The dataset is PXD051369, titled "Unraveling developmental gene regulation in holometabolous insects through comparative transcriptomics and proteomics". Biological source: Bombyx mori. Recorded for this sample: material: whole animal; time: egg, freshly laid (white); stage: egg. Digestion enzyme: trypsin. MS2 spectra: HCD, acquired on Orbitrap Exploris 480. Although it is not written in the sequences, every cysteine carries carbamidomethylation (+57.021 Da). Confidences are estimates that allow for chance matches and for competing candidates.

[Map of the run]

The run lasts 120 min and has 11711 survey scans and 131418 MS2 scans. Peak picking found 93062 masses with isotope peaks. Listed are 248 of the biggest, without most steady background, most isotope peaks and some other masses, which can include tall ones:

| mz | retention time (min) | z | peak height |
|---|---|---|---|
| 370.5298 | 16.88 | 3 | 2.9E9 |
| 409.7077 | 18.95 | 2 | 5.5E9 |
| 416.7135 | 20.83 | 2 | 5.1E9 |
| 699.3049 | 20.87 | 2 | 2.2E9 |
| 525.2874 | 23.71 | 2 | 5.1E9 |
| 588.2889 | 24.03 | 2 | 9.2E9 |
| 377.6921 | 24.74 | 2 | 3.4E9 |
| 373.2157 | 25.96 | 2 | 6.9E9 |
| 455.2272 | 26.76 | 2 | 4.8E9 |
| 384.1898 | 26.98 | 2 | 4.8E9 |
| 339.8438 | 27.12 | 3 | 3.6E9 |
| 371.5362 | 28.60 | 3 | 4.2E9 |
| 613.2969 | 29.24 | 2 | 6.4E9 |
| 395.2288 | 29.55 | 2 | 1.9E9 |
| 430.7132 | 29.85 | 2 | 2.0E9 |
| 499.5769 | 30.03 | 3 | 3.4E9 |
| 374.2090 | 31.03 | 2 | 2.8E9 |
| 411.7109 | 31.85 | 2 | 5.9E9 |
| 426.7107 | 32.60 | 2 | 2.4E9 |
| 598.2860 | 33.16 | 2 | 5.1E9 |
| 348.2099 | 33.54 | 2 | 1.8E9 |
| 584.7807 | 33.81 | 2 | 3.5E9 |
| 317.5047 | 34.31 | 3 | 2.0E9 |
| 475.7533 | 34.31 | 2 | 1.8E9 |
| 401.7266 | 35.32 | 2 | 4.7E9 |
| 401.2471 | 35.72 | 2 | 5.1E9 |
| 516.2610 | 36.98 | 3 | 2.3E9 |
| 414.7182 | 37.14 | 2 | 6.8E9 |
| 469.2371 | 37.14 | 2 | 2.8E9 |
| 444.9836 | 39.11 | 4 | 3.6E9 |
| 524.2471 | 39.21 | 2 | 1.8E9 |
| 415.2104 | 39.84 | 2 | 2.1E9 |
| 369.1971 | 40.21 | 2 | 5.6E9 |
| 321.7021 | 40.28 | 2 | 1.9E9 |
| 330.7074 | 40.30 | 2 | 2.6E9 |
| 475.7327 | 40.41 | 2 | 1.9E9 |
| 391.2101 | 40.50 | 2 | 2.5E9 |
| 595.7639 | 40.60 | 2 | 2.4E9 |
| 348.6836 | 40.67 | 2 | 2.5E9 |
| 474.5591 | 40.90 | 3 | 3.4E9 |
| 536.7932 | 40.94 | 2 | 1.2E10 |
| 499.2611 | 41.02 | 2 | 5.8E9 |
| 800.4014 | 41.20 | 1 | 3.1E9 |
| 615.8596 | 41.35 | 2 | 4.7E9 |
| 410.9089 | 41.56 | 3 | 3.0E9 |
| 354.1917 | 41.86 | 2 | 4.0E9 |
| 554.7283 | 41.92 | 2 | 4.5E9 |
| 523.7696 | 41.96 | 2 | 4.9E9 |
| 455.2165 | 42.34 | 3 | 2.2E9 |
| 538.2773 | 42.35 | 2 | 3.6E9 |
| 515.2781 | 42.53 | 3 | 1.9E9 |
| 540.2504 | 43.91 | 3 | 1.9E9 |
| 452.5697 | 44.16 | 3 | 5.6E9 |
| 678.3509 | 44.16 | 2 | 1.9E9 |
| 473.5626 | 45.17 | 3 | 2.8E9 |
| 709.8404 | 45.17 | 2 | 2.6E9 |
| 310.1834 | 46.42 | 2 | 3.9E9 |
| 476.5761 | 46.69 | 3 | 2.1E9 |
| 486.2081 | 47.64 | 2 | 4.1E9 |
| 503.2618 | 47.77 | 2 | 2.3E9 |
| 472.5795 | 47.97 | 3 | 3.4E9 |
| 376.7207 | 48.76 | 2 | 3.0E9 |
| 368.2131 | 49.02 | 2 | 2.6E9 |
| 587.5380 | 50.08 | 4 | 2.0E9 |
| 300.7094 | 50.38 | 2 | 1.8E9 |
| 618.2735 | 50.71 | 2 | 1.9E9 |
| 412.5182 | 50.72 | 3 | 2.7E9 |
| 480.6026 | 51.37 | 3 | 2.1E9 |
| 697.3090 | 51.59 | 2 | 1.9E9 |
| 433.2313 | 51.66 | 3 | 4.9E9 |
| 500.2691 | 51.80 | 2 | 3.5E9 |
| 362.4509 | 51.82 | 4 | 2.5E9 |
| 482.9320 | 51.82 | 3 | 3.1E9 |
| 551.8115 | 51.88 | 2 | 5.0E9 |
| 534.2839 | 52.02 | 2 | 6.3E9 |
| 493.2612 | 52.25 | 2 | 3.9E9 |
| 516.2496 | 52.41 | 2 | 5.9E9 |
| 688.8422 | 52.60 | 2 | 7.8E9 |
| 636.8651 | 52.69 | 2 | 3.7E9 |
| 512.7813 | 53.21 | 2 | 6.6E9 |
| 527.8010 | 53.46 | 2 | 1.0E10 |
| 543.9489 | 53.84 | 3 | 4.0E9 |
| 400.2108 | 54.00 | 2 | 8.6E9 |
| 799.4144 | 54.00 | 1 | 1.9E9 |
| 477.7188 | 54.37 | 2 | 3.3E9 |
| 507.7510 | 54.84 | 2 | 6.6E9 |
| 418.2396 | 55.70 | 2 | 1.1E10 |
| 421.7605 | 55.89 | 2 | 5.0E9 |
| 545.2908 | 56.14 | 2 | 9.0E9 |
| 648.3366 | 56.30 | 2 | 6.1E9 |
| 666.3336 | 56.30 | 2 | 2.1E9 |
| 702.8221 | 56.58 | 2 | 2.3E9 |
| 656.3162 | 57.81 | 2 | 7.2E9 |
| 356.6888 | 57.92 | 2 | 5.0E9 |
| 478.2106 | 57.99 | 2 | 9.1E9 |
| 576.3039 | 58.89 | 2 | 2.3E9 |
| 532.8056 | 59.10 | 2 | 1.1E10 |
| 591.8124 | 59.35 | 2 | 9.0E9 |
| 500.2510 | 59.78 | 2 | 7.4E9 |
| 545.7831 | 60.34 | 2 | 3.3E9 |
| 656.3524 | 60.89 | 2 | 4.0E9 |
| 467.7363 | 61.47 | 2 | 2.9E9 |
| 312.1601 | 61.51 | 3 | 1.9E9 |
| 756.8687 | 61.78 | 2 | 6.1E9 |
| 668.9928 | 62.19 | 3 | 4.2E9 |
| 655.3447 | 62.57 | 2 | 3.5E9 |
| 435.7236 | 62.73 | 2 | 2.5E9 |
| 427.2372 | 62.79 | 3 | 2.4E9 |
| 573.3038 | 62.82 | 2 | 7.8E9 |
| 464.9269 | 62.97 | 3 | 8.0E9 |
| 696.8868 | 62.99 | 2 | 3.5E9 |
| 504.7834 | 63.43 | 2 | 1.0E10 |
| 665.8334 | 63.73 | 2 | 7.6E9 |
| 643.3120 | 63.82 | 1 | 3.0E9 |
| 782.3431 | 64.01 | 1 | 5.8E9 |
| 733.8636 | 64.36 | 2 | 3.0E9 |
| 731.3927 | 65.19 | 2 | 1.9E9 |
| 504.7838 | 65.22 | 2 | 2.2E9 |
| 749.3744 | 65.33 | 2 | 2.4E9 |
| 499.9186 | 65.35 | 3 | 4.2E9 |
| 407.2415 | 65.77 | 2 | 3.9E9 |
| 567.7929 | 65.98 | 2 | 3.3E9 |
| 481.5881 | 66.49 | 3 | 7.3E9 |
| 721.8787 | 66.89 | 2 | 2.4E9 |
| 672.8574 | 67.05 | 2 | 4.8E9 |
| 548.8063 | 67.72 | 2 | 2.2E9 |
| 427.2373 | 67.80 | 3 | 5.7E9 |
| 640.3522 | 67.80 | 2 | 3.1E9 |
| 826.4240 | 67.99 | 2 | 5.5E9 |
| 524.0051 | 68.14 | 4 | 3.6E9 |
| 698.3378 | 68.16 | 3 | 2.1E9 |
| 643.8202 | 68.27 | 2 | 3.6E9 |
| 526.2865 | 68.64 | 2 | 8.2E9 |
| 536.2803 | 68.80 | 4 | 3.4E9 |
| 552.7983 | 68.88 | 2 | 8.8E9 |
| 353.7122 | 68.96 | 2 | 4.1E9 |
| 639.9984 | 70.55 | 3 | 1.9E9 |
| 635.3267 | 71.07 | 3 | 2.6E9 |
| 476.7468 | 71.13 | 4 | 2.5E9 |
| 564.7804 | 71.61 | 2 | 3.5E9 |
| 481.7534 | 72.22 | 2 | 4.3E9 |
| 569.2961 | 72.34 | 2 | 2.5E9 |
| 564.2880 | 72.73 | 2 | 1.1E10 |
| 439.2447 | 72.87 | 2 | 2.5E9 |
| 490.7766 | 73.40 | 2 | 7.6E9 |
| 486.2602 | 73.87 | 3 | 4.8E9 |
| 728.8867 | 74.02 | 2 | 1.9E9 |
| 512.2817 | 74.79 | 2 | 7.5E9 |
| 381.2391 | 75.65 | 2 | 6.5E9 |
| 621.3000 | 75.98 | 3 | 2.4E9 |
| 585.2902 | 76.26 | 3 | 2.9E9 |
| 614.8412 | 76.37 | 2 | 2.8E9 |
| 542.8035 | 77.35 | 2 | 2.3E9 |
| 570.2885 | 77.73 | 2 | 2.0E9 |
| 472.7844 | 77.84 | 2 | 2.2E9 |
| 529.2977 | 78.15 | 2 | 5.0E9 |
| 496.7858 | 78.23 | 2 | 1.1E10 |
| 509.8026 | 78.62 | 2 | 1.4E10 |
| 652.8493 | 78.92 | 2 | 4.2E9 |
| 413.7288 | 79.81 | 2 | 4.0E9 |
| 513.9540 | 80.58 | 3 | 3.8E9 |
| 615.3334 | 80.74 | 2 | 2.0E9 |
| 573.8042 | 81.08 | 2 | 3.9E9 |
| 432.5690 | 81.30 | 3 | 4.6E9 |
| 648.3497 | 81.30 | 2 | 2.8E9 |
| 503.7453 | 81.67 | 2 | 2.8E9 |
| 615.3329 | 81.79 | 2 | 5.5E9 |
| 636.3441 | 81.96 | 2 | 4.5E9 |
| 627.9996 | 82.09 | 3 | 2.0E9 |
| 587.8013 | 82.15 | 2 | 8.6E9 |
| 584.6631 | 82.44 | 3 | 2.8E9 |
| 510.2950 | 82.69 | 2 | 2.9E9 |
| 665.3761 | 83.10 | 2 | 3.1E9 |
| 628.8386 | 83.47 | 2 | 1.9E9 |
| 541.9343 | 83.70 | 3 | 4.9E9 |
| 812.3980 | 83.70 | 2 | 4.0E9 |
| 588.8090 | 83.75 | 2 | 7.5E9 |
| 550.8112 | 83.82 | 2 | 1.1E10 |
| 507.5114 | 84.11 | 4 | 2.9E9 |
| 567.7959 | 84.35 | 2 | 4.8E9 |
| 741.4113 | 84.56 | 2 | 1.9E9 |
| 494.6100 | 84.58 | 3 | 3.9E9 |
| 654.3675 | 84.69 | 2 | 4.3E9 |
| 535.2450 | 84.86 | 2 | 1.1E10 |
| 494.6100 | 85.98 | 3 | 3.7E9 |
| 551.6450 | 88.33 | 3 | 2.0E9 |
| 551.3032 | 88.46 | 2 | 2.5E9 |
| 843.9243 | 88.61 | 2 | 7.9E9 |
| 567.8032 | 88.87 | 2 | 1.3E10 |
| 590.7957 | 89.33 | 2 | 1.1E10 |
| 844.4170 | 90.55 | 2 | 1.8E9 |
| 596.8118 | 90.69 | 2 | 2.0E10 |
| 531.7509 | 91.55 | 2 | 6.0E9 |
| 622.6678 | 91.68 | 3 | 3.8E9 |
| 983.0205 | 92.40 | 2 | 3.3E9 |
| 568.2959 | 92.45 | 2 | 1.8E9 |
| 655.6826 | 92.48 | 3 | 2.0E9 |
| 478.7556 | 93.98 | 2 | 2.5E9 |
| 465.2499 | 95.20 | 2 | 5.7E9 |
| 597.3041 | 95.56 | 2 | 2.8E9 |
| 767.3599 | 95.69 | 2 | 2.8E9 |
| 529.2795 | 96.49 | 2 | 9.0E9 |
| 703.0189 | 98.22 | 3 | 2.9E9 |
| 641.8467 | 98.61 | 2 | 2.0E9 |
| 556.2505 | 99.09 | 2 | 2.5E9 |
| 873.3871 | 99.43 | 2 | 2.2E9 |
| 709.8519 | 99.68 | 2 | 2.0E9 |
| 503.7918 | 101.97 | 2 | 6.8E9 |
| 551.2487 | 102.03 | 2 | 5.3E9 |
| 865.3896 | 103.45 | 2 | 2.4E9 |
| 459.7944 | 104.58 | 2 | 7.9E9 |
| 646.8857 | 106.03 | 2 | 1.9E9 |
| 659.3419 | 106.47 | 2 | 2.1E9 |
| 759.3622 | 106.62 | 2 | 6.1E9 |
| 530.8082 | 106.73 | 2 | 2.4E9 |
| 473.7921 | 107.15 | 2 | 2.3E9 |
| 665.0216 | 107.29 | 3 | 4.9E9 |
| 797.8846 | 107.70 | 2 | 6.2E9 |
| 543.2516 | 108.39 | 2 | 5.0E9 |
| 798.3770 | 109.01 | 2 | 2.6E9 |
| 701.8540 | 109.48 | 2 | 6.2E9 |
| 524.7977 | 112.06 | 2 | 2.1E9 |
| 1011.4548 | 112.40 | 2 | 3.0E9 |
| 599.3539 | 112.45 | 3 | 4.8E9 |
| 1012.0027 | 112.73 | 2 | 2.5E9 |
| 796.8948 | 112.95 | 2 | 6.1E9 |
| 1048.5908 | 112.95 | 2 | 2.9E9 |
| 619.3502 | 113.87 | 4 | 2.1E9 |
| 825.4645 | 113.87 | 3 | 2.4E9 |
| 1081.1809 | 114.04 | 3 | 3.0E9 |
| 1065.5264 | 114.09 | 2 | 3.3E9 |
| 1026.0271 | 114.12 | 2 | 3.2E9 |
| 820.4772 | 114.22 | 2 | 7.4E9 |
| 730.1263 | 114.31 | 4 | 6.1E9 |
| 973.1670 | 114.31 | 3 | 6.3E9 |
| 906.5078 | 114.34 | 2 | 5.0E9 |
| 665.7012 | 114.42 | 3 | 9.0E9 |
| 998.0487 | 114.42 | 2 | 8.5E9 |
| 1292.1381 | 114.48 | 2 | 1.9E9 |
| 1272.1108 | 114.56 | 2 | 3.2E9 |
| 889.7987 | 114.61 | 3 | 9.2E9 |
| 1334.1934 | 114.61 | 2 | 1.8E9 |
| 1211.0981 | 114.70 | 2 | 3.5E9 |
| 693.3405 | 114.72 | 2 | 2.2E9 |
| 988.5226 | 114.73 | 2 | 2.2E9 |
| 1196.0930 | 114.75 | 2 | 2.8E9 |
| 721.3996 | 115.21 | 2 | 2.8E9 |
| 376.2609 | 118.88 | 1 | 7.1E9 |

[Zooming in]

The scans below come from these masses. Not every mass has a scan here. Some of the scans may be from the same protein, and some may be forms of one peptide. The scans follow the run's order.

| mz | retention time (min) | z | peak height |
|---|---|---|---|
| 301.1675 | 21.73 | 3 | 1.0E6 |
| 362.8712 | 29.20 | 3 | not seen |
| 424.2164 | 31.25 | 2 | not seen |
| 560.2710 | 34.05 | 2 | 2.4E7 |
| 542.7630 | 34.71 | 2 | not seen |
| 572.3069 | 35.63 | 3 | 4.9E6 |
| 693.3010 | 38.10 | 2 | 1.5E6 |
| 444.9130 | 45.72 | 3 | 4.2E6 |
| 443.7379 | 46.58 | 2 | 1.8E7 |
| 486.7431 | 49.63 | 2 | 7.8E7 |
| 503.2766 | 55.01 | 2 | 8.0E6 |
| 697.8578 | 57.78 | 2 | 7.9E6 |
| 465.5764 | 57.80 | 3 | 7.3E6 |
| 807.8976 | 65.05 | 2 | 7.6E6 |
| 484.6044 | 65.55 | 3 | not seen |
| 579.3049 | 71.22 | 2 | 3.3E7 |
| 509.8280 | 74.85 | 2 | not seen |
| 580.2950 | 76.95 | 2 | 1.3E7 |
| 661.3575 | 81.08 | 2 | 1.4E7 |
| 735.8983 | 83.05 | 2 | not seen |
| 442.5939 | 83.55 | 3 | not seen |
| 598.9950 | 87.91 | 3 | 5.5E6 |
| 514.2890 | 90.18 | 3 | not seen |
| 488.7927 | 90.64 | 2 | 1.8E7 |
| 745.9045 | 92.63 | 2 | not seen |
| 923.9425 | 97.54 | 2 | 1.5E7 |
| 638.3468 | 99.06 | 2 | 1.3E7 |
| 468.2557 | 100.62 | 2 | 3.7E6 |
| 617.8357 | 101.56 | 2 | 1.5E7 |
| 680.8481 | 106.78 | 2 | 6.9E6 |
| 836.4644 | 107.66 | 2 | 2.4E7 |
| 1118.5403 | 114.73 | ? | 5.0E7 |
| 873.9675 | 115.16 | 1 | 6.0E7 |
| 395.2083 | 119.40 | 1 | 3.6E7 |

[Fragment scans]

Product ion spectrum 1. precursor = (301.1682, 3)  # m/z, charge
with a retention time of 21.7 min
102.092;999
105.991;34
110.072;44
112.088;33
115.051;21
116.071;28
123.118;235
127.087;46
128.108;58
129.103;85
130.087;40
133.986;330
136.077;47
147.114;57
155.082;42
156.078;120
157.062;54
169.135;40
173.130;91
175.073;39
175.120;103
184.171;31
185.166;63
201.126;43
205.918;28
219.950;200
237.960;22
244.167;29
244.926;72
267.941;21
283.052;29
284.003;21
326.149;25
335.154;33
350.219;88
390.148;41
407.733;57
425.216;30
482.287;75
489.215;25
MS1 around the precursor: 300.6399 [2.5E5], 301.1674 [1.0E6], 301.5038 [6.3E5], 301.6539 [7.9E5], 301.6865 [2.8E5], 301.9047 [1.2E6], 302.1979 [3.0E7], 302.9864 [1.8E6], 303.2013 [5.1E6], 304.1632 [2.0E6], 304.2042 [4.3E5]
Fragment matches:
175.120	y1
350.219	y6^2
407.733	y7^2
482.287	y4-NH3
175.073	a2
112.088	immonium R-NH3
Interpretation: SDSIARPR [very likely, 90%]
Protein: Cytochrome P450 (A0A8R1WF28)

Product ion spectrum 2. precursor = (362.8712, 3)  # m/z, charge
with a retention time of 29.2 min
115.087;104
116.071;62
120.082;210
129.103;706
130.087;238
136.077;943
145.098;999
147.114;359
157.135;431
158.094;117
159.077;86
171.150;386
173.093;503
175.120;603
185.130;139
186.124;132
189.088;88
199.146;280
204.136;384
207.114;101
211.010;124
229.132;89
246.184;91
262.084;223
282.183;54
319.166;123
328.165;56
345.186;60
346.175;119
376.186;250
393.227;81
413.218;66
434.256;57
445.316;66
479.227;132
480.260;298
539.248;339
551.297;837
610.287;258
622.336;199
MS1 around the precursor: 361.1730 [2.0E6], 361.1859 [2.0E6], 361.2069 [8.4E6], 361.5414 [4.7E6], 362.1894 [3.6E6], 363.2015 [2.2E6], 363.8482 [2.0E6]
Fragment matches: -
Interpretation: unknown

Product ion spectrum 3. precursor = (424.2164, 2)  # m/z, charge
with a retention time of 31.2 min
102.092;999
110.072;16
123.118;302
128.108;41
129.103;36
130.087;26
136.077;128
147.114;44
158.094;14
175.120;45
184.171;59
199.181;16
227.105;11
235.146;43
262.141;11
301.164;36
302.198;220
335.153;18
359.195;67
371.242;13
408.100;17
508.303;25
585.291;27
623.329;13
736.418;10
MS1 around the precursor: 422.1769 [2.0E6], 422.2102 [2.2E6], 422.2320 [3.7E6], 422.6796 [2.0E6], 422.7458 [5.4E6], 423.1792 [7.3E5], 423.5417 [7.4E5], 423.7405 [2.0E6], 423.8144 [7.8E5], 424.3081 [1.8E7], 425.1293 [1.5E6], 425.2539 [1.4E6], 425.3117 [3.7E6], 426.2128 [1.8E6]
Fragment matches:
147.114	y1
262.141	y2
359.195	y3
585.291	y5
129.103	y1-H2O
130.087	y1-NH3
235.146	a2
136.077	immonium Y
Interpretation: VYPEPDK [near certain, 98%]
Protein: Cytochrome P450 (A0A8R1WF28)

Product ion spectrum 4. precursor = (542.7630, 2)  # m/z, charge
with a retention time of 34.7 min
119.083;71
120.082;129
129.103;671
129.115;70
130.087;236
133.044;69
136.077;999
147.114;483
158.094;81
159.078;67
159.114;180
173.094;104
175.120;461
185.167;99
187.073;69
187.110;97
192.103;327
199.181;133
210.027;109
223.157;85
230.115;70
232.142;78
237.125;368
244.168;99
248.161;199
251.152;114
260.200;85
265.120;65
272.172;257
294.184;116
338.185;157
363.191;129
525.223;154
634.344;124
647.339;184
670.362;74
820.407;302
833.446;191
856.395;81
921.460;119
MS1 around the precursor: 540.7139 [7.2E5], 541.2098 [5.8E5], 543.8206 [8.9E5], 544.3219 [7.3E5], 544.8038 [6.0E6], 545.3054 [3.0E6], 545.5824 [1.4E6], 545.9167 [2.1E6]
Fragment matches:
147.114	y1
248.161	y2
363.191	y3
634.344	y6
820.407	y8
921.460	y9
265.120	b2
129.103	y1-H2O
130.087	y1-NH3
237.125	a2
159.078	int TG
187.073	int GE
136.077	immonium Y
Interpretation: YTGEASIDTK [near certain, 99%]
Protein: Syndetin (A0A8R2ASK9)

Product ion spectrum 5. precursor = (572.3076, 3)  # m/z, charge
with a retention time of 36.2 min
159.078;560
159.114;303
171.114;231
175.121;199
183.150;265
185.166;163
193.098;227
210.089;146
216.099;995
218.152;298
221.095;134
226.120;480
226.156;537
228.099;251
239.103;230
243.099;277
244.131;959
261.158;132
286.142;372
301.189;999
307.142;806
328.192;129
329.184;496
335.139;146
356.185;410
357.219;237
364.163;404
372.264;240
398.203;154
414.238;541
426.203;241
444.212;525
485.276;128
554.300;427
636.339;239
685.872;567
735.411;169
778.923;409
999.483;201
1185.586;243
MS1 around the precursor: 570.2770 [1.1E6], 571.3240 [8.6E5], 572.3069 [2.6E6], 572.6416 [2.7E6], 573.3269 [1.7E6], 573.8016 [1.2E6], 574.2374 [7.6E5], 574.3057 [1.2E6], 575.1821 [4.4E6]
Fragment matches:
372.264	y3
636.339	y10^2
685.872	y11^2
735.411	y12^2
778.923	y13^2
159.078	b2
357.219	b7^2
228.099	b3-H2O
Interpretation: GTSVVLREEEENPKK [very likely, 90%]
Protein: Uncharacterized protein (A0A8R2DLR8)

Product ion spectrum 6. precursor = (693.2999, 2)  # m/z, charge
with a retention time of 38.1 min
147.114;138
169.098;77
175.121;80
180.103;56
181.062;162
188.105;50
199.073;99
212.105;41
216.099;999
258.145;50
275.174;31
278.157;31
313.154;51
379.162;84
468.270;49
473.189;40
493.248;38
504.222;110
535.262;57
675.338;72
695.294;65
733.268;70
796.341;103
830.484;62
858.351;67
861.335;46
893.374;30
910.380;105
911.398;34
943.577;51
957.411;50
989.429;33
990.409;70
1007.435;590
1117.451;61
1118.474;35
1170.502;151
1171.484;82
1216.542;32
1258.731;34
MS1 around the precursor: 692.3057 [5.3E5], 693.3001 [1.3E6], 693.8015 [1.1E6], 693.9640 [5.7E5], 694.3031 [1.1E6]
Fragment matches:
147.114	y1
275.174	y2
535.262	y4
695.294	y5
796.341	y6
910.380	y7
1007.435	y8
504.222	y8^2
1170.502	y9
216.099	b2
379.162	b3
258.145	y2-NH3
989.429	y8-H2O
990.409	y8-NH3
199.073	b2-NH3
188.105	a2
212.105	int PN
313.154	int PNT
473.189	int PNTC
733.268	int PNTCME
Interpretation: SQYPNTCMEQK [near certain, 99%]
Protein: Uncharacterized protein (A0A8R2DLR8)

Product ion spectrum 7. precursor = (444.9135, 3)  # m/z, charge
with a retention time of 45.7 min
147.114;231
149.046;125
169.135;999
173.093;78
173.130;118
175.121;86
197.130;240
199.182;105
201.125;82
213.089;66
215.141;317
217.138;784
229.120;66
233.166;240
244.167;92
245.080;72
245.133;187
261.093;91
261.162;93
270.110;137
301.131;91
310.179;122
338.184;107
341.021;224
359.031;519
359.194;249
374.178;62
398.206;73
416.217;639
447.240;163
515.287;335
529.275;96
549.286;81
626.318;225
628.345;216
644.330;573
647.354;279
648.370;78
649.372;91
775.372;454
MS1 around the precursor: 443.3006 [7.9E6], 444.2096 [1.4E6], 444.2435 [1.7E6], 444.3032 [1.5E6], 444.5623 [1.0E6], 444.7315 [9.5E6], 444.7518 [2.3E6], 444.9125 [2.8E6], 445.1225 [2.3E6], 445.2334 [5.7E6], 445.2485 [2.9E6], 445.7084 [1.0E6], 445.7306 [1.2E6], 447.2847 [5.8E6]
Fragment matches:
147.114	y1
244.167	y2
649.372	y5
199.182	a2
Interpretation: ILDENVYNKPK [very likely, 90%]
Protein: Uncharacterized protein (A0A8R2DLR8)

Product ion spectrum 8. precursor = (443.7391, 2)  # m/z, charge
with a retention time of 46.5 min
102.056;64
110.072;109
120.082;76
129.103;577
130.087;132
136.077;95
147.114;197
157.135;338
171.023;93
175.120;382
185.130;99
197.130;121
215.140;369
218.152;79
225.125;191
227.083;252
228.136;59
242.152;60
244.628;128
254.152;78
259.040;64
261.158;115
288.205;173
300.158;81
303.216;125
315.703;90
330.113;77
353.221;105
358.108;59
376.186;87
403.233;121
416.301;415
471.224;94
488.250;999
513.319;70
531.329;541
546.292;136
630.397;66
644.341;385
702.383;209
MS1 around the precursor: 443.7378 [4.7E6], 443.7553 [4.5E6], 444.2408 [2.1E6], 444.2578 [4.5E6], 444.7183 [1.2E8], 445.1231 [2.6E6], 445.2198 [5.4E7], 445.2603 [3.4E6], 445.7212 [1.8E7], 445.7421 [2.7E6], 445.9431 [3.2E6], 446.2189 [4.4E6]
Fragment matches:
175.120	y1
488.250	y4
244.628	y4^2
644.341	y6
300.158	b3
471.224	y4-NH3
225.125	b2-H2O
102.056	a1
215.140	a2
254.152	int GVP
Interpretation: ELGVPTDR [near certain, 98%]
Protein: L-dopachrome isomerase (692890, Q2F5Y8)

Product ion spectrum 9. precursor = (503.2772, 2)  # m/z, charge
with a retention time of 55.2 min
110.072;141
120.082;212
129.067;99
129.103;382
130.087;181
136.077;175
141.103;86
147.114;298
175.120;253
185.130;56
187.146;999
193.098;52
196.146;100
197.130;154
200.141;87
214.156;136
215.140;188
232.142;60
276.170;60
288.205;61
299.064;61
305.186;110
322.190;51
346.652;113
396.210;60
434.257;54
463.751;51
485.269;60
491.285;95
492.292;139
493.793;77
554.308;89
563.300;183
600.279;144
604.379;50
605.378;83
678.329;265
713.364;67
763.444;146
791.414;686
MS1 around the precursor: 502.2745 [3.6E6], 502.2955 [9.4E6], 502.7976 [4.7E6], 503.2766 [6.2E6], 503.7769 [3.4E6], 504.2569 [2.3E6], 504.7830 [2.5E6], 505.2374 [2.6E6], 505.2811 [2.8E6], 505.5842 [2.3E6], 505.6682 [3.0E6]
Fragment matches:
175.120	y1
434.257	y3
563.300	y4
678.329	y5
791.414	y6
396.210	y6^2
215.140	b2
197.130	b2-H2O
187.146	a2
Interpretation: TILDEMKR [near certain, 99%]
Protein: Cytochrome P450 (A0A8R1WF28)

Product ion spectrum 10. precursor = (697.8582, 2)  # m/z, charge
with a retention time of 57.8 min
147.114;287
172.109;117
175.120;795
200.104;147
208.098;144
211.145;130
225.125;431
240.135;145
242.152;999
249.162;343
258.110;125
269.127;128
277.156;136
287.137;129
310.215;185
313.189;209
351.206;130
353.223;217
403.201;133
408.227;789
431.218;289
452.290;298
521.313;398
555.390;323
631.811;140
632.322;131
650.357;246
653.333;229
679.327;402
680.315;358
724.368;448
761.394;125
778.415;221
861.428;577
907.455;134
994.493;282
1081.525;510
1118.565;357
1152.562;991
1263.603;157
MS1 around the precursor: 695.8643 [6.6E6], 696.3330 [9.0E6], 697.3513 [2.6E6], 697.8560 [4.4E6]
Fragment matches:
175.120	y1
653.333	y5
724.368	y6
861.428	y7
431.218	y7^2
1118.565	y10
277.156	b2
403.201	b4-H2O
249.162	a2
Interpretation: LYGSIHASEYVR [very likely, 90%]
Protein: Cytochrome P450 (A0A8R1WF28)
Probably co-isolated: IQASSEQEIGGFK, 2+, precursor 697.35. Ions: y1 147.114, b2 242.152, b3 313.189, y3 351.206, y4 408.227, y5 521.313, y6 650.357, y7 778.415, y8 907.455, y9 994.493, y10 1081.525, y11 1152.562

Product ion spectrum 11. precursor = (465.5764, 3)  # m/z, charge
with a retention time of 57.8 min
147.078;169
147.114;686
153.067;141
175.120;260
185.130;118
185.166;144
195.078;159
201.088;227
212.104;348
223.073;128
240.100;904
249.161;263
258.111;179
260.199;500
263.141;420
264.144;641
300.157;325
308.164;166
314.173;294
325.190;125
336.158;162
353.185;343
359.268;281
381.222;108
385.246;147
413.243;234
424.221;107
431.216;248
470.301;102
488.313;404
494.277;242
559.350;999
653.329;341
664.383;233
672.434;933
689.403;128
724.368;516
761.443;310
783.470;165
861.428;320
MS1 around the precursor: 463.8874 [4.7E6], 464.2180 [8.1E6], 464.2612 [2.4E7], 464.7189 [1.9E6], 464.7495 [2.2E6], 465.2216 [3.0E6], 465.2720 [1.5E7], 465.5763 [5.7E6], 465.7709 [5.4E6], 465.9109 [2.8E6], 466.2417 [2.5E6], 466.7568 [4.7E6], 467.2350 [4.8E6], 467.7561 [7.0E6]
The same neutral mass as scan 10, in a different charge state and at about the same time. Recurring here: scan 10's y1, y5, y6, y7 and y7^2.
Fragment matches:
175.120	y1
653.329	y5
724.368	y6
861.428	y7
431.216	y7^2
249.161	a2
Interpretation: LYGSIHASEYVR [very likely, 90%]
Protein: Cytochrome P450 (A0A8R1WF28)

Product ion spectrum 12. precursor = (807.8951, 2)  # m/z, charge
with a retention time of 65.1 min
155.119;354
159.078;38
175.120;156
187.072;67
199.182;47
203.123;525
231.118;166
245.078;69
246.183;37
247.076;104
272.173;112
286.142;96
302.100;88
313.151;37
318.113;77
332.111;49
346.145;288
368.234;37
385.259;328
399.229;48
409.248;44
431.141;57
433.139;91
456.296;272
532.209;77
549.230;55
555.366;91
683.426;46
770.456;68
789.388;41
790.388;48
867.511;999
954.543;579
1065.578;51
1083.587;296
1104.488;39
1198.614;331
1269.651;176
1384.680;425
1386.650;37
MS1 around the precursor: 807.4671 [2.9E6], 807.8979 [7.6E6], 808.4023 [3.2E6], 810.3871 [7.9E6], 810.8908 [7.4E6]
Fragment matches:
175.120	y1
385.259	y3
456.296	y4
555.366	y5
683.426	y6
770.456	y7
867.511	y8
954.543	y9
1083.587	y10
1198.614	y11
1269.651	y12
1384.680	y13
231.118	b2
346.145	b3
532.209	b5
368.234	y3-NH3
1065.578	y10-H2O
203.123	a2
159.078	int DA-CO
187.072	int DA
245.078	int DE
247.076	int MD
302.100	int DAD
313.151	int PSQ
318.113	int MDA
332.111	int DES
431.141	int DADE
433.139	int MDAD
Interpretation: VMDADESPSQVAPIR [near certain, 99%]
Protein: Uncharacterized protein (A0A8R2DLR8)

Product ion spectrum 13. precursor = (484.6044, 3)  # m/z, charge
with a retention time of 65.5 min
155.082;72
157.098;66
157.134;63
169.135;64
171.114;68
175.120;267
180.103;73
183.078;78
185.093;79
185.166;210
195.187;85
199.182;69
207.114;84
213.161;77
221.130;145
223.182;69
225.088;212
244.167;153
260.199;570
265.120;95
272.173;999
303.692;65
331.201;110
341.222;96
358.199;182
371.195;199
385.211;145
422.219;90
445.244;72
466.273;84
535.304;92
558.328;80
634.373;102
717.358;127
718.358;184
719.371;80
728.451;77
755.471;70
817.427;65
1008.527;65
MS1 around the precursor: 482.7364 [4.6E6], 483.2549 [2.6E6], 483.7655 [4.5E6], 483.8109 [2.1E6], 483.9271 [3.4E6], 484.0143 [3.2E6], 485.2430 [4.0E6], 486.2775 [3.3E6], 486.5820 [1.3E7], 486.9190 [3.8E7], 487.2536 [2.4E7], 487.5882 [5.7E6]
Fragment matches:
244.167	y2
331.201	y3
445.244	y4
558.328	y5
718.358	y6
817.427	y7
171.114	b2
422.219	b4
535.304	b5
634.373	b6
157.098	y3-H2O^2
Interpretation: LGNHLVVCLNSPK picked at isotope +1 [near certain, 99%]
Protein: Cytochrome P450 (A0A8R1WF28)

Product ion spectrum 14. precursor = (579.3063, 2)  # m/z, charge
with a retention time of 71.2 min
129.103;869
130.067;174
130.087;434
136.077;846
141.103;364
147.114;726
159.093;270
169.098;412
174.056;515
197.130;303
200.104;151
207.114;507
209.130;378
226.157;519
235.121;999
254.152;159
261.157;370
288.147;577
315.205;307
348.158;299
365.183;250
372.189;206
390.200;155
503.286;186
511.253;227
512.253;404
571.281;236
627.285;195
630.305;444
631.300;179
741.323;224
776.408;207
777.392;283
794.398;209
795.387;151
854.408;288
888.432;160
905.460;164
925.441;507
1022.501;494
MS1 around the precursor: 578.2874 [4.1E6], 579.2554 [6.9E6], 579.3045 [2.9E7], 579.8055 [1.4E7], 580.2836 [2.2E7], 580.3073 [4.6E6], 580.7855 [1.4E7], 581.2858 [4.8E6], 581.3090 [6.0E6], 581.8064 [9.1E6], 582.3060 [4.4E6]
Fragment matches:
147.114	y1
390.200	y3
261.157	b2
503.286	b4
129.103	y1-H2O
130.087	y1-NH3
372.189	y3-H2O
Interpretation: LFLEQHENK [toss-up, 50%]
Protein: Uncharacterized protein (A0A8R2R5C9), if the peptide is right

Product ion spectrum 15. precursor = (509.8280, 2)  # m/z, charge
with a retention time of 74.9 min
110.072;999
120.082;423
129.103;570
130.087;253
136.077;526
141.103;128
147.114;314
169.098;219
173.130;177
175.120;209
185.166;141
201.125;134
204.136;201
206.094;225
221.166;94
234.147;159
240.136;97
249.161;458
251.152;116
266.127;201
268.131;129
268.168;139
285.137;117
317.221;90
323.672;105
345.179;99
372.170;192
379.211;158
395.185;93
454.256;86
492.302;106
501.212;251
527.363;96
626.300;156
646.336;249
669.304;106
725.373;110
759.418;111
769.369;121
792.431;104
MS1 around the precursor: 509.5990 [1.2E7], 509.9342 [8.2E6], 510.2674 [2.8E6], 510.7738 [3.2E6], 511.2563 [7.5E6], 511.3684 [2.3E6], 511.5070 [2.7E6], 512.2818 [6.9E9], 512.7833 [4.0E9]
Fragment matches:
147.114	y1
204.136	y2
317.221	y3
527.363	y5
266.127	b3
379.211	b4
129.103	y1-H2O
130.087	y1-NH3
110.072	immonium H
Interpretation: GAHIIPLIGK [near certain, 99%]
Protein: Cytochrome P450 (A0A8R1WF28)

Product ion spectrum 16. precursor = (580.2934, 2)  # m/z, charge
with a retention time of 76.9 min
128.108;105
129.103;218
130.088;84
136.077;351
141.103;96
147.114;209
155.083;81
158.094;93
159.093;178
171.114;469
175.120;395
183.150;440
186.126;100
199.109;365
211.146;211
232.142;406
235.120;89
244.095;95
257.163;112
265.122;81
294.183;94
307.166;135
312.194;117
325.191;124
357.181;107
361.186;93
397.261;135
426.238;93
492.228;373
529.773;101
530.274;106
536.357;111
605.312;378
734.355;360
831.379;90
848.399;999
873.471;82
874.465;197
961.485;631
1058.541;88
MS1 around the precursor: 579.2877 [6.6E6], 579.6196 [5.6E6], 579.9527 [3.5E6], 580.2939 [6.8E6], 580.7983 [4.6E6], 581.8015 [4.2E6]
Fragment matches:
175.120	y1
232.142	y2
361.186	y3
492.228	y4
605.312	y5
734.355	y6
848.399	y7
961.485	y8
1058.541	y9
529.773	y9^2
199.109	b2
312.194	b3
426.238	b4
158.094	y1-NH3
831.379	y7-NH3
294.183	b3-H2O
171.114	a2
183.150	int PL-CO
211.146	int PL
244.095	int NE
325.191	int PLN
357.181	int LNE
530.274	y9^2+i
Interpretation: TPLNEIMEGR [near certain, 99%]
Protein: Cytochrome P450 (A0A8R1WF28)

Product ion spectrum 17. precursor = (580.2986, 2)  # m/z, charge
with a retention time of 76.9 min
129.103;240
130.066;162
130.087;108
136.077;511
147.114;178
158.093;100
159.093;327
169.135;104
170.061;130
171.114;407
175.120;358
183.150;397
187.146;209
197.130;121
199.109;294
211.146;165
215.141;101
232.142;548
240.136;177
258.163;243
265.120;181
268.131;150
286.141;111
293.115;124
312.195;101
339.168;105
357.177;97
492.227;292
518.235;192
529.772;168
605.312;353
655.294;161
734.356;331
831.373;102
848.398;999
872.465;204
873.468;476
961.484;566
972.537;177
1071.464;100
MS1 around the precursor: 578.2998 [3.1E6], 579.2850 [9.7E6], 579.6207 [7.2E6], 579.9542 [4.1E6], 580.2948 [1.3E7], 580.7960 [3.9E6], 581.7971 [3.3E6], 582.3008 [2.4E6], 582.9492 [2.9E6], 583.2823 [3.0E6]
The same precursor as scan 16 and at about the same time. Shared peaks include scan 16's y1, y2, y4, y5, y6, y7, y8 and y9^2.
Fragment matches:
175.120	y1
232.142	y2
492.227	y4
605.312	y5
734.356	y6
848.398	y7
961.484	y8
529.772	y9^2
199.109	b2
312.195	b3
158.093	y1-NH3
831.373	y7-NH3
171.114	a2
183.150	int PL-CO
211.146	int PL
339.168	int LNE-H2O
357.177	int LNE
Interpretation: TPLNEIMEGR [near certain, 99%]
Protein: Cytochrome P450 (A0A8R1WF28)

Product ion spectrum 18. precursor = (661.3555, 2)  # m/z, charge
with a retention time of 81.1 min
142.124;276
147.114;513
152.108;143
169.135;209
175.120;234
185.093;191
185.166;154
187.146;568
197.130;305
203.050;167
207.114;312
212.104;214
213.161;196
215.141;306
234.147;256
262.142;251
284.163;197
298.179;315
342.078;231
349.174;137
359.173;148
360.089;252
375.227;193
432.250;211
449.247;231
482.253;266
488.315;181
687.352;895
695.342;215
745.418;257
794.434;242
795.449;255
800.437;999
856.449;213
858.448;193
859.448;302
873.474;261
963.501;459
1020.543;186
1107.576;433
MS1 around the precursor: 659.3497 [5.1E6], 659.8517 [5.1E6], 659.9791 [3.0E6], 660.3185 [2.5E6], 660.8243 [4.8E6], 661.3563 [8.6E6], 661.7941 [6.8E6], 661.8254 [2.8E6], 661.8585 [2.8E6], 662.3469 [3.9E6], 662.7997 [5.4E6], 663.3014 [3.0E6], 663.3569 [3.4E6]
Fragment matches:
147.114	y1
262.142	y2
375.227	y3
488.315	y4
745.418	y6
873.474	y7
1020.543	y8
1107.576	y9
215.141	b2
449.247	b4
856.449	y7-NH3
197.130	b2-H2O
284.163	b3-H2O
187.146	a2
Interpretation: LTSFQEQLLDK [near certain, 99%]
Protein: Uncharacterized protein (A0A8R2DLR8)

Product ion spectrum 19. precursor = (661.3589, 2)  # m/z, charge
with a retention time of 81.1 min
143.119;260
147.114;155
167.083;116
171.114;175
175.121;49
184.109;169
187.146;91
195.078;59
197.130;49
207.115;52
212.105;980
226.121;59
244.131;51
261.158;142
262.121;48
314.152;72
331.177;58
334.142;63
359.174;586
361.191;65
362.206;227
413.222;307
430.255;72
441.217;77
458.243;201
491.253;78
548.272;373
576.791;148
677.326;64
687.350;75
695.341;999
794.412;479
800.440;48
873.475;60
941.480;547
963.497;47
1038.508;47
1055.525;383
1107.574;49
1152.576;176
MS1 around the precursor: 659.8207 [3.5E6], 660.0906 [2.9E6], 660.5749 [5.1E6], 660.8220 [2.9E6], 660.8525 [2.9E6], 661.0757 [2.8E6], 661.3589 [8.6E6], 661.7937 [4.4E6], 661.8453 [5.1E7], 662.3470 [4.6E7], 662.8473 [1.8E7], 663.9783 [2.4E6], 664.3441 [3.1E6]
Same precursor as scan 18 and at about the same time. Recurring here: that scan's y1, y7 and y9.
Fragment matches:
147.114	y1
873.475	y7
1107.574	y9
244.131	y2-H2O
197.130	b2-H2O
187.146	a2
Interpretation: LTSFQEQLLDK [very likely, 90%]
Protein: Uncharacterized protein (A0A8R2DLR8)

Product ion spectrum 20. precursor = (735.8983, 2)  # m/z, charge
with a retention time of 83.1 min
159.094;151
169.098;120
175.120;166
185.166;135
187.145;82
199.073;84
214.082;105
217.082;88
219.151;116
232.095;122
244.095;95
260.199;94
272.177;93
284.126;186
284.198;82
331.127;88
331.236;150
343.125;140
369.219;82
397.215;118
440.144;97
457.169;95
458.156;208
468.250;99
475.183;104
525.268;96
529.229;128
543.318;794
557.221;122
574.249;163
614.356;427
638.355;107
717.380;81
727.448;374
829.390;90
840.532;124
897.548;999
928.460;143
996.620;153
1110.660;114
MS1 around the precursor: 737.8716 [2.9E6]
Fragment matches:
260.199	y2
331.236	y3
543.318	y5
614.356	y6
727.448	y7
840.532	y8
897.548	y9
996.620	y10
1110.660	y11
232.095	b3
475.183	b5
574.249	b6
214.082	b3-H2O
343.125	b4-H2O
457.169	b5-H2O
458.156	b5-NH3
557.221	b6-NH3
169.098	int AP
199.073	int SE-H2O
217.082	int SE
244.095	int EN
284.126	int APD
284.198	int GII
331.127	int SEN
Interpretation: SGSENVGIIAPDALK [near certain, 99%]
Protein: Uncharacterized protein (A0A8R2DLR8)

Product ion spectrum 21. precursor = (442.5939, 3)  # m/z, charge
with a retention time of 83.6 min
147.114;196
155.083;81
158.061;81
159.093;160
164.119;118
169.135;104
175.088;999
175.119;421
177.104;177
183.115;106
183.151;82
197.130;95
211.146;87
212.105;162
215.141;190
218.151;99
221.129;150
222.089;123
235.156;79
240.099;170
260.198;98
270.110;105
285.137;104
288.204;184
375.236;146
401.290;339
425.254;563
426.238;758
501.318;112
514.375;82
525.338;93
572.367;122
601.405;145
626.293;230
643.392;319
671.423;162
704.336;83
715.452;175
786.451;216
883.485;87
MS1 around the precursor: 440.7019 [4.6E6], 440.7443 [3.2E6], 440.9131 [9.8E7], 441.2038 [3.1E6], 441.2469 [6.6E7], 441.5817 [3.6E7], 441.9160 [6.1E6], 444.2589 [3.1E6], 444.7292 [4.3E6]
Fragment matches:
175.119	y1
288.204	y2
401.290	y3
514.375	y4
601.405	y5
715.452	y6
212.105	b2
Interpretation: NPLFHNSLILR picked at isotope +2 [near certain, 99%]
Protein: Uncharacterized protein (A0A8R2DLR8)

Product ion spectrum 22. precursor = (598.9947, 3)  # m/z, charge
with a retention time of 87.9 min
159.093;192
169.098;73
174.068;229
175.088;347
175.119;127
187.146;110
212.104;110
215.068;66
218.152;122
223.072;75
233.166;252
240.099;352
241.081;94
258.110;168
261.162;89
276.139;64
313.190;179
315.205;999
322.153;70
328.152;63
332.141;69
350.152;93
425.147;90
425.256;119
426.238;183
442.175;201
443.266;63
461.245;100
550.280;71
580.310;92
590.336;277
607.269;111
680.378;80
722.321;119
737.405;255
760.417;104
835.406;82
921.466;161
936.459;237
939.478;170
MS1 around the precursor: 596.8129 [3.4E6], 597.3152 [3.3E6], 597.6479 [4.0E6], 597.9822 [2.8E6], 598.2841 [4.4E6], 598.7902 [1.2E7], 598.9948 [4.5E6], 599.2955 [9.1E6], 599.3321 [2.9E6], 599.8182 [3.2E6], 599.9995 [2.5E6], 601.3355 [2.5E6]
Fragment matches:
175.119	y1
550.280	y4
760.417	y6
680.378	b6
Interpretation: LHTTNLLQNPINFNR [very likely, 90%]
Protein: Uncharacterized protein (A0A8R2DLR8)

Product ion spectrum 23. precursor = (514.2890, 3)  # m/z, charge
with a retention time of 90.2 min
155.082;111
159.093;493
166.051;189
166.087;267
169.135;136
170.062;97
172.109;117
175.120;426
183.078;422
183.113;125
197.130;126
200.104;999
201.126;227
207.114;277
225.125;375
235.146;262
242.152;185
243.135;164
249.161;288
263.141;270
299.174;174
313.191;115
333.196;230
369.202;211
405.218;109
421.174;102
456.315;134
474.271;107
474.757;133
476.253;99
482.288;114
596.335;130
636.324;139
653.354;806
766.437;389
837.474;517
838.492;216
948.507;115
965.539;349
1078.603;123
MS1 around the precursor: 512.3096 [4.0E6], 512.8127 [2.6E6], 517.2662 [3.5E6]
Fragment matches: -
Interpretation: no reliable match

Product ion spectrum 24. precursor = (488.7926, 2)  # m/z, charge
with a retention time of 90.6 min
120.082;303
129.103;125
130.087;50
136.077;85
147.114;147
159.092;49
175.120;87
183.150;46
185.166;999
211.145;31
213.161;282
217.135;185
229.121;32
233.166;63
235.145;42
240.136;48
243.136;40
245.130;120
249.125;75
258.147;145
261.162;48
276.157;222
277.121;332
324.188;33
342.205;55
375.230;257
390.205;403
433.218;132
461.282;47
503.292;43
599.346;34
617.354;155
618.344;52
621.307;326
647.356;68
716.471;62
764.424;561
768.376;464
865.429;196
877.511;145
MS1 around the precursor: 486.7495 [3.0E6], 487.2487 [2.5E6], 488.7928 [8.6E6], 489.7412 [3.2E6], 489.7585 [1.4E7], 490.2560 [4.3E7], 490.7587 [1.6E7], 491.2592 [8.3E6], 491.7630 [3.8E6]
Fragment matches:
147.114	y1
276.157	y2
375.230	y3
617.354	y5
764.424	y6
877.511	y7
213.161	b2
129.103	y1-H2O
130.087	y1-NH3
258.147	y2-H2O
599.346	y5-H2O
185.166	a2
229.121	int VE
233.166	int LF-CO
243.136	int EL
249.125	int FE-CO
261.162	int LF
277.121	int FE
342.205	int ELV
390.205	int LFE
503.292	int LFEL
120.082	immonium F
Interpretation: VLFELVEK [near certain, 99%]
Protein: L-dopachrome isomerase (692890, Q2F5Y8)

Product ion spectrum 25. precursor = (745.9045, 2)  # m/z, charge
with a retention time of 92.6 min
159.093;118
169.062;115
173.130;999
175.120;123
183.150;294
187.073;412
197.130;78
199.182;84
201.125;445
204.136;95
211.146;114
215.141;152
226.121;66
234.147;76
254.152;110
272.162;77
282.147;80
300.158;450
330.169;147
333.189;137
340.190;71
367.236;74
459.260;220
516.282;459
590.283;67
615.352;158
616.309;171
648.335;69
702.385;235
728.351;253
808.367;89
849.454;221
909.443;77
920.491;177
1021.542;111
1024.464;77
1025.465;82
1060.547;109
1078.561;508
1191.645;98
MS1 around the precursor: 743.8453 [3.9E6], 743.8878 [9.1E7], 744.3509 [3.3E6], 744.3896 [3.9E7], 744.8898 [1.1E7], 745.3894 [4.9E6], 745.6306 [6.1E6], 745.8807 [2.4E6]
Fragment matches:
234.147	y2
459.260	y4
516.282	y5
615.352	y6
702.385	y7
849.454	y8
920.491	y9
1021.542	y10
1078.561	y11
1191.645	y12
187.073	b2
300.158	b3
1060.547	y11-H2O
169.062	b2-H2O
282.147	b3-H2O
272.162	a3
226.121	int PQ
254.152	int VGP
Interpretation: EGLIGTAFSVGPQSK [very likely, 90%]
Protein: Uncharacterized protein (A0A8R2DLR8)

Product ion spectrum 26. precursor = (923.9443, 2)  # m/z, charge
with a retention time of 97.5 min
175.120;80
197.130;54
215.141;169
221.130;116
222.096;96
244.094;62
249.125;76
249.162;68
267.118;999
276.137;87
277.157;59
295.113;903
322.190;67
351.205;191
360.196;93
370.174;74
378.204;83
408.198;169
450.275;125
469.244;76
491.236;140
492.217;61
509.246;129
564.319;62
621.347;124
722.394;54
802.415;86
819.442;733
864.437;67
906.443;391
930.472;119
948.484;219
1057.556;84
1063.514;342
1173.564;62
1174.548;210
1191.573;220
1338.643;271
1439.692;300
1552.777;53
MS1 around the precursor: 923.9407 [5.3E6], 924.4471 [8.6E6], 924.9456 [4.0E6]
Fragment matches:
351.205	y3
450.275	y4
564.319	y5
621.347	y6
722.394	y7
819.442	y8
948.484	y9
1063.514	y10
1191.573	y11
1338.643	y12
1439.692	y13
1552.777	y14
295.113	b2
408.198	b3
509.246	b4
277.157	y2-NH3
802.415	y8-NH3
930.472	y9-H2O
1173.564	y11-H2O
1174.548	y11-NH3
491.236	b4-H2O
267.118	a2
197.130	int IT-H2O
215.141	int IT
221.130	int TF-CO
244.094	int QD
249.125	int TF
276.137	int FQ
360.196	int YIT-H2O
370.174	int PTGN
378.204	int YIT
469.244	int PTGNV
Interpretation: MYITFQDEPTGNVGFK [near certain, 99%]
Protein: L-dopachrome isomerase (692890, Q2F5Y8)

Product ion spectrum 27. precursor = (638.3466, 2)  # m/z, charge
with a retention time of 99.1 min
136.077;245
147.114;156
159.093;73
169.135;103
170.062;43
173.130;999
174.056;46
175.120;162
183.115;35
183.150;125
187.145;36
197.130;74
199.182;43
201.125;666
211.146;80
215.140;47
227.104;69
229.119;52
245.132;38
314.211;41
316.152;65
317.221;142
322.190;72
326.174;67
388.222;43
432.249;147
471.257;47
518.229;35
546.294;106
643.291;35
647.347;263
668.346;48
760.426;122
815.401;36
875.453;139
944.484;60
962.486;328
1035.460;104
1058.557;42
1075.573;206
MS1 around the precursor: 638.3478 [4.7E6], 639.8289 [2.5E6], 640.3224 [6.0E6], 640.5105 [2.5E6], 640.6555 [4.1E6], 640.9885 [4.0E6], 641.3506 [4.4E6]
Fragment matches:
147.114	y1
317.221	y3
432.249	y4
546.294	y5
647.347	y6
760.426	y7
875.453	y8
962.486	y9
1075.573	y10
201.125	b2
314.211	b3
944.484	y9-H2O
183.115	b2-H2O
173.130	a2
187.145	int LT-CO
197.130	int LT-H2O
215.140	int LT
229.119	int DL
316.152	int LSD
Interpretation: SILSDLTNN[Deamidated]GLK [near certain, 99%]
Protein: Uncharacterized protein (A0A8R2DLR8)

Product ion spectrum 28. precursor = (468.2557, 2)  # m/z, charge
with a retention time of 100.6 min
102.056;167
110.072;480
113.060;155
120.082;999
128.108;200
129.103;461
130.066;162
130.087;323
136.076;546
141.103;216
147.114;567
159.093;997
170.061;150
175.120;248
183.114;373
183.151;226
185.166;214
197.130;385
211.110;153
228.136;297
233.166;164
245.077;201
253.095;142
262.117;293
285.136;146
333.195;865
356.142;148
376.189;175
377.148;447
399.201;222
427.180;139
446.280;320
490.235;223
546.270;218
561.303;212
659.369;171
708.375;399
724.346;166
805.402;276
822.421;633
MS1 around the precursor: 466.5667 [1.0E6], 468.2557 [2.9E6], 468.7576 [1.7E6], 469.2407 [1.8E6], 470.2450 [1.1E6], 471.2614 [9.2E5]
Fragment matches:
147.114	y1
333.195	y2
446.280	y3
561.303	y4
708.375	y5
822.421	y6
228.136	b2
490.235	b4
129.103	y1-H2O
130.087	y1-NH3
805.402	y6-NH3
211.110	b2-NH3
376.189	int FDL
377.148	int NFD
120.082	immonium F
159.093	immonium W
Interpretation: INFDLWK [near certain, 99%]
Protein: Very-long-chain (3R)-3-hydroxyacyl-CoA dehydratase (101746115, A0A8R2AKG5)

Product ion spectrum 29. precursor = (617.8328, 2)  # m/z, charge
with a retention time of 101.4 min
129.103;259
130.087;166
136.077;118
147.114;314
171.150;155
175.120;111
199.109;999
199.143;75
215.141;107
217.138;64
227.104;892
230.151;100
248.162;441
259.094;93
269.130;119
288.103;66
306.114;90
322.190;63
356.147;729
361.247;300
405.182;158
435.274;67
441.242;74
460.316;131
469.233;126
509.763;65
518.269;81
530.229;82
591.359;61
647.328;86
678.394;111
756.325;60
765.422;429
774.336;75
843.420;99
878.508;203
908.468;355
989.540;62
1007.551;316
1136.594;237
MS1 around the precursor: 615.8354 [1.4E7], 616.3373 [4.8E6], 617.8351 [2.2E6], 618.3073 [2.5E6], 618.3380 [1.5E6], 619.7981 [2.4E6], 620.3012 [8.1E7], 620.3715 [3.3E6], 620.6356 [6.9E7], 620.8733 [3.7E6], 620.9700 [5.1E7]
Fragment matches:
175.120	y1
322.190	y2
435.274	y3
908.468	y7
199.143	b2
509.763	y8-H2O^2
171.150	a2
Interpretation: VVQPNFDLFR [very likely, 90%]
Protein: Uncharacterized protein (A0A8R2DLR8)

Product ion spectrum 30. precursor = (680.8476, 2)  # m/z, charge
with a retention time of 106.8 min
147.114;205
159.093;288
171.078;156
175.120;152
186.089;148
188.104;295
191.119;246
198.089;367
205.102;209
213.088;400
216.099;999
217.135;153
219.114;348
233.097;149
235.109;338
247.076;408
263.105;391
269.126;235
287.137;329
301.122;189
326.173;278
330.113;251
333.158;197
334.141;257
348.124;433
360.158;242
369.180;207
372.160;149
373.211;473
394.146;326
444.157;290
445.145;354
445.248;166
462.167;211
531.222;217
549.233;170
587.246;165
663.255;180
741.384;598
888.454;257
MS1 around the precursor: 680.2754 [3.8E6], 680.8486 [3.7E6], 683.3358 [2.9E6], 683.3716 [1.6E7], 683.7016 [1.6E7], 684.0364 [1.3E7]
Fragment matches:
147.114	y1
373.211	y3
741.384	y7
888.454	y8
360.158	b3
217.135	a2
Interpretation: FPDIFPGVDPEK [very likely, 85%]; alternatively FDPIFPGVDPEK [long shot, 5%]
Protein: Cytochrome P450 (A0A8R1WF28)

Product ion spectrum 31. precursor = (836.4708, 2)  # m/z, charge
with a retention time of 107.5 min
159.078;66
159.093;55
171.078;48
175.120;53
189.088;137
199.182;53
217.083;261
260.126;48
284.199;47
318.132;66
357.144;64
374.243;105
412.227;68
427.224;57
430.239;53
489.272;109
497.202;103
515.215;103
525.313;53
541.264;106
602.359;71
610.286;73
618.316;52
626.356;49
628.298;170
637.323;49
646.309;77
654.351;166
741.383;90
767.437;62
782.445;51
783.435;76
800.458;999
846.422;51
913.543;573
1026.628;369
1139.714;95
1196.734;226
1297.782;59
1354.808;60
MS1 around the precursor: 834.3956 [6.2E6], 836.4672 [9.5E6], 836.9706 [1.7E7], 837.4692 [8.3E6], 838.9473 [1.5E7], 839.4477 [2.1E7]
Fragment matches:
374.243	y3
489.272	y4
602.359	y5
800.458	y7
913.543	y8
1026.628	y9
1139.714	y10
1196.734	y11
1297.782	y12
1354.808	y13
217.083	b2
318.132	b3
646.309	b7
782.445	y7-H2O
783.435	y7-NH3
357.144	b4-H2O
515.215	b6-H2O
628.298	b7-H2O
741.383	b8-H2O
189.088	a2
618.316	a7
159.078	int TG
260.126	int TGT
284.199	int GLI
427.224	int PTLD
541.264	int PTLDN
654.351	int PTLDNI
Interpretation: SETGTGLILPTLDNIK [near certain, 99%]
Protein: Uncharacterized protein (A0A8R2DLR8)

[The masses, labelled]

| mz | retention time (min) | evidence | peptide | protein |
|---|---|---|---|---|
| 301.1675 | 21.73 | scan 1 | SDSIARPR | Cytochrome P450 (A0A8R1WF28) |
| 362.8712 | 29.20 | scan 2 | no label | - |
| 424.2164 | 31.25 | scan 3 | VYPEPDK | Cytochrome P450 (A0A8R1WF28) |
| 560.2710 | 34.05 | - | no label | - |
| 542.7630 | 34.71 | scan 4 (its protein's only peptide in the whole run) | YTGEASIDTK | Syndetin (A0A8R2ASK9) (rests on one peptide) |
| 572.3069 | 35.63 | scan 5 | GTSVVLREEEENPKK | Uncharacterized protein (A0A8R2DLR8) |
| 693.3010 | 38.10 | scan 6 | SQYPNTCMEQK | Uncharacterized protein (A0A8R2DLR8) |
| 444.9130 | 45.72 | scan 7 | ILDENVYNKPK | Uncharacterized protein (A0A8R2DLR8) |
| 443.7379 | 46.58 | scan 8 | ELGVPTDR | L-dopachrome isomerase (Q2F5Y8) |
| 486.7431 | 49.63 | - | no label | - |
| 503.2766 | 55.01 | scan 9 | TILDEMKR | Cytochrome P450 (A0A8R1WF28) |
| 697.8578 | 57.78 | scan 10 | LYGSIHASEYVR | Cytochrome P450 (A0A8R1WF28) |
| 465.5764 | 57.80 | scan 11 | LYGSIHASEYVR | Cytochrome P450 (A0A8R1WF28) |
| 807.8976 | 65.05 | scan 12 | VMDADESPSQVAPIR | Uncharacterized protein (A0A8R2DLR8) |
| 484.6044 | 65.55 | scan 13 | LGNHLVVCLNSPK picked at isotope +1 | Cytochrome P450 (A0A8R1WF28) |
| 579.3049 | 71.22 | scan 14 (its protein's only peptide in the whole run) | LFLEQHENK (only a guess) | Uncharacterized protein (A0A8R2R5C9), if the peptide is right (rests on one peptide) |
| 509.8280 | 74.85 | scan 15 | GAHIIPLIGK | Cytochrome P450 (A0A8R1WF28) |
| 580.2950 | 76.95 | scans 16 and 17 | TPLNEIMEGR | Cytochrome P450 (A0A8R1WF28) |
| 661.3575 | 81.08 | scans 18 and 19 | LTSFQEQLLDK | Uncharacterized protein (A0A8R2DLR8) |
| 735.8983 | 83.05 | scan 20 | SGSENVGIIAPDALK | Uncharacterized protein (A0A8R2DLR8) |
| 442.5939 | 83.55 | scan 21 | NPLFHNSLILR picked at isotope +2 | Uncharacterized protein (A0A8R2DLR8) |
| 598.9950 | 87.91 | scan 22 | LHTTNLLQNPINFNR | Uncharacterized protein (A0A8R2DLR8) |
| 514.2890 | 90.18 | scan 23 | no label | - |
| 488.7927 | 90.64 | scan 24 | VLFELVEK | L-dopachrome isomerase (Q2F5Y8) |
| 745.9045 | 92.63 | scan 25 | EGLIGTAFSVGPQSK | Uncharacterized protein (A0A8R2DLR8) |
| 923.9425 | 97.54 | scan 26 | MYITFQDEPTGNVGFK | L-dopachrome isomerase (Q2F5Y8) |
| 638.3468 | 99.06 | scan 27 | SILSDLTNN[Deamidated]GLK | Uncharacterized protein (A0A8R2DLR8) |
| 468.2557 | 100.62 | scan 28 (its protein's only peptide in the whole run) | INFDLWK | Very-long-chain (3R)-3-hydroxyacyl-CoA dehydratase (A0A8R2AKG5) (rests on one peptide) |
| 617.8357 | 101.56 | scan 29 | VVQPNFDLFR | Uncharacterized protein (A0A8R2DLR8) |
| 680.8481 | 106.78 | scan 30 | FPDIFPGVDPEK | Cytochrome P450 (A0A8R1WF28) |
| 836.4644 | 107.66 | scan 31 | SETGTGLILPTLDNIK | Uncharacterized protein (A0A8R2DLR8) |
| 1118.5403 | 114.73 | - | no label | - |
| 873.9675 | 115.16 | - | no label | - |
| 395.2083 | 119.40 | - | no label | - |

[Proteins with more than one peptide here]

- Scans 1, 3, 9, 10, 11, 13, 15, 16, 17 and 30: 8 peptides of Cytochrome P450 (A0A8R1WF28). These scans cover residues 103-115, 124-141, 241-252, 262-269, 317-328, 427-436 and 443-449 of its 533 residues.
- Scans 5, 6, 7, 12, 18, 19, 20, 21, 22, 25, 27, 29 and 31: 12 peptides of Uncharacterized protein (A0A8R2DLR8). These scans cover residues 344-354, 385-396, 792-817, 919-933, 959-973, 1051-1061, 1385-1410, 1992-2006, 2095-2105 and 2226-2240 of its 2255 residues.
- Scans 8, 24 and 26: 3 peptides of L-dopachrome isomerase (692890, Q2F5Y8). These scans cover residues 79-110 of its 119 residues.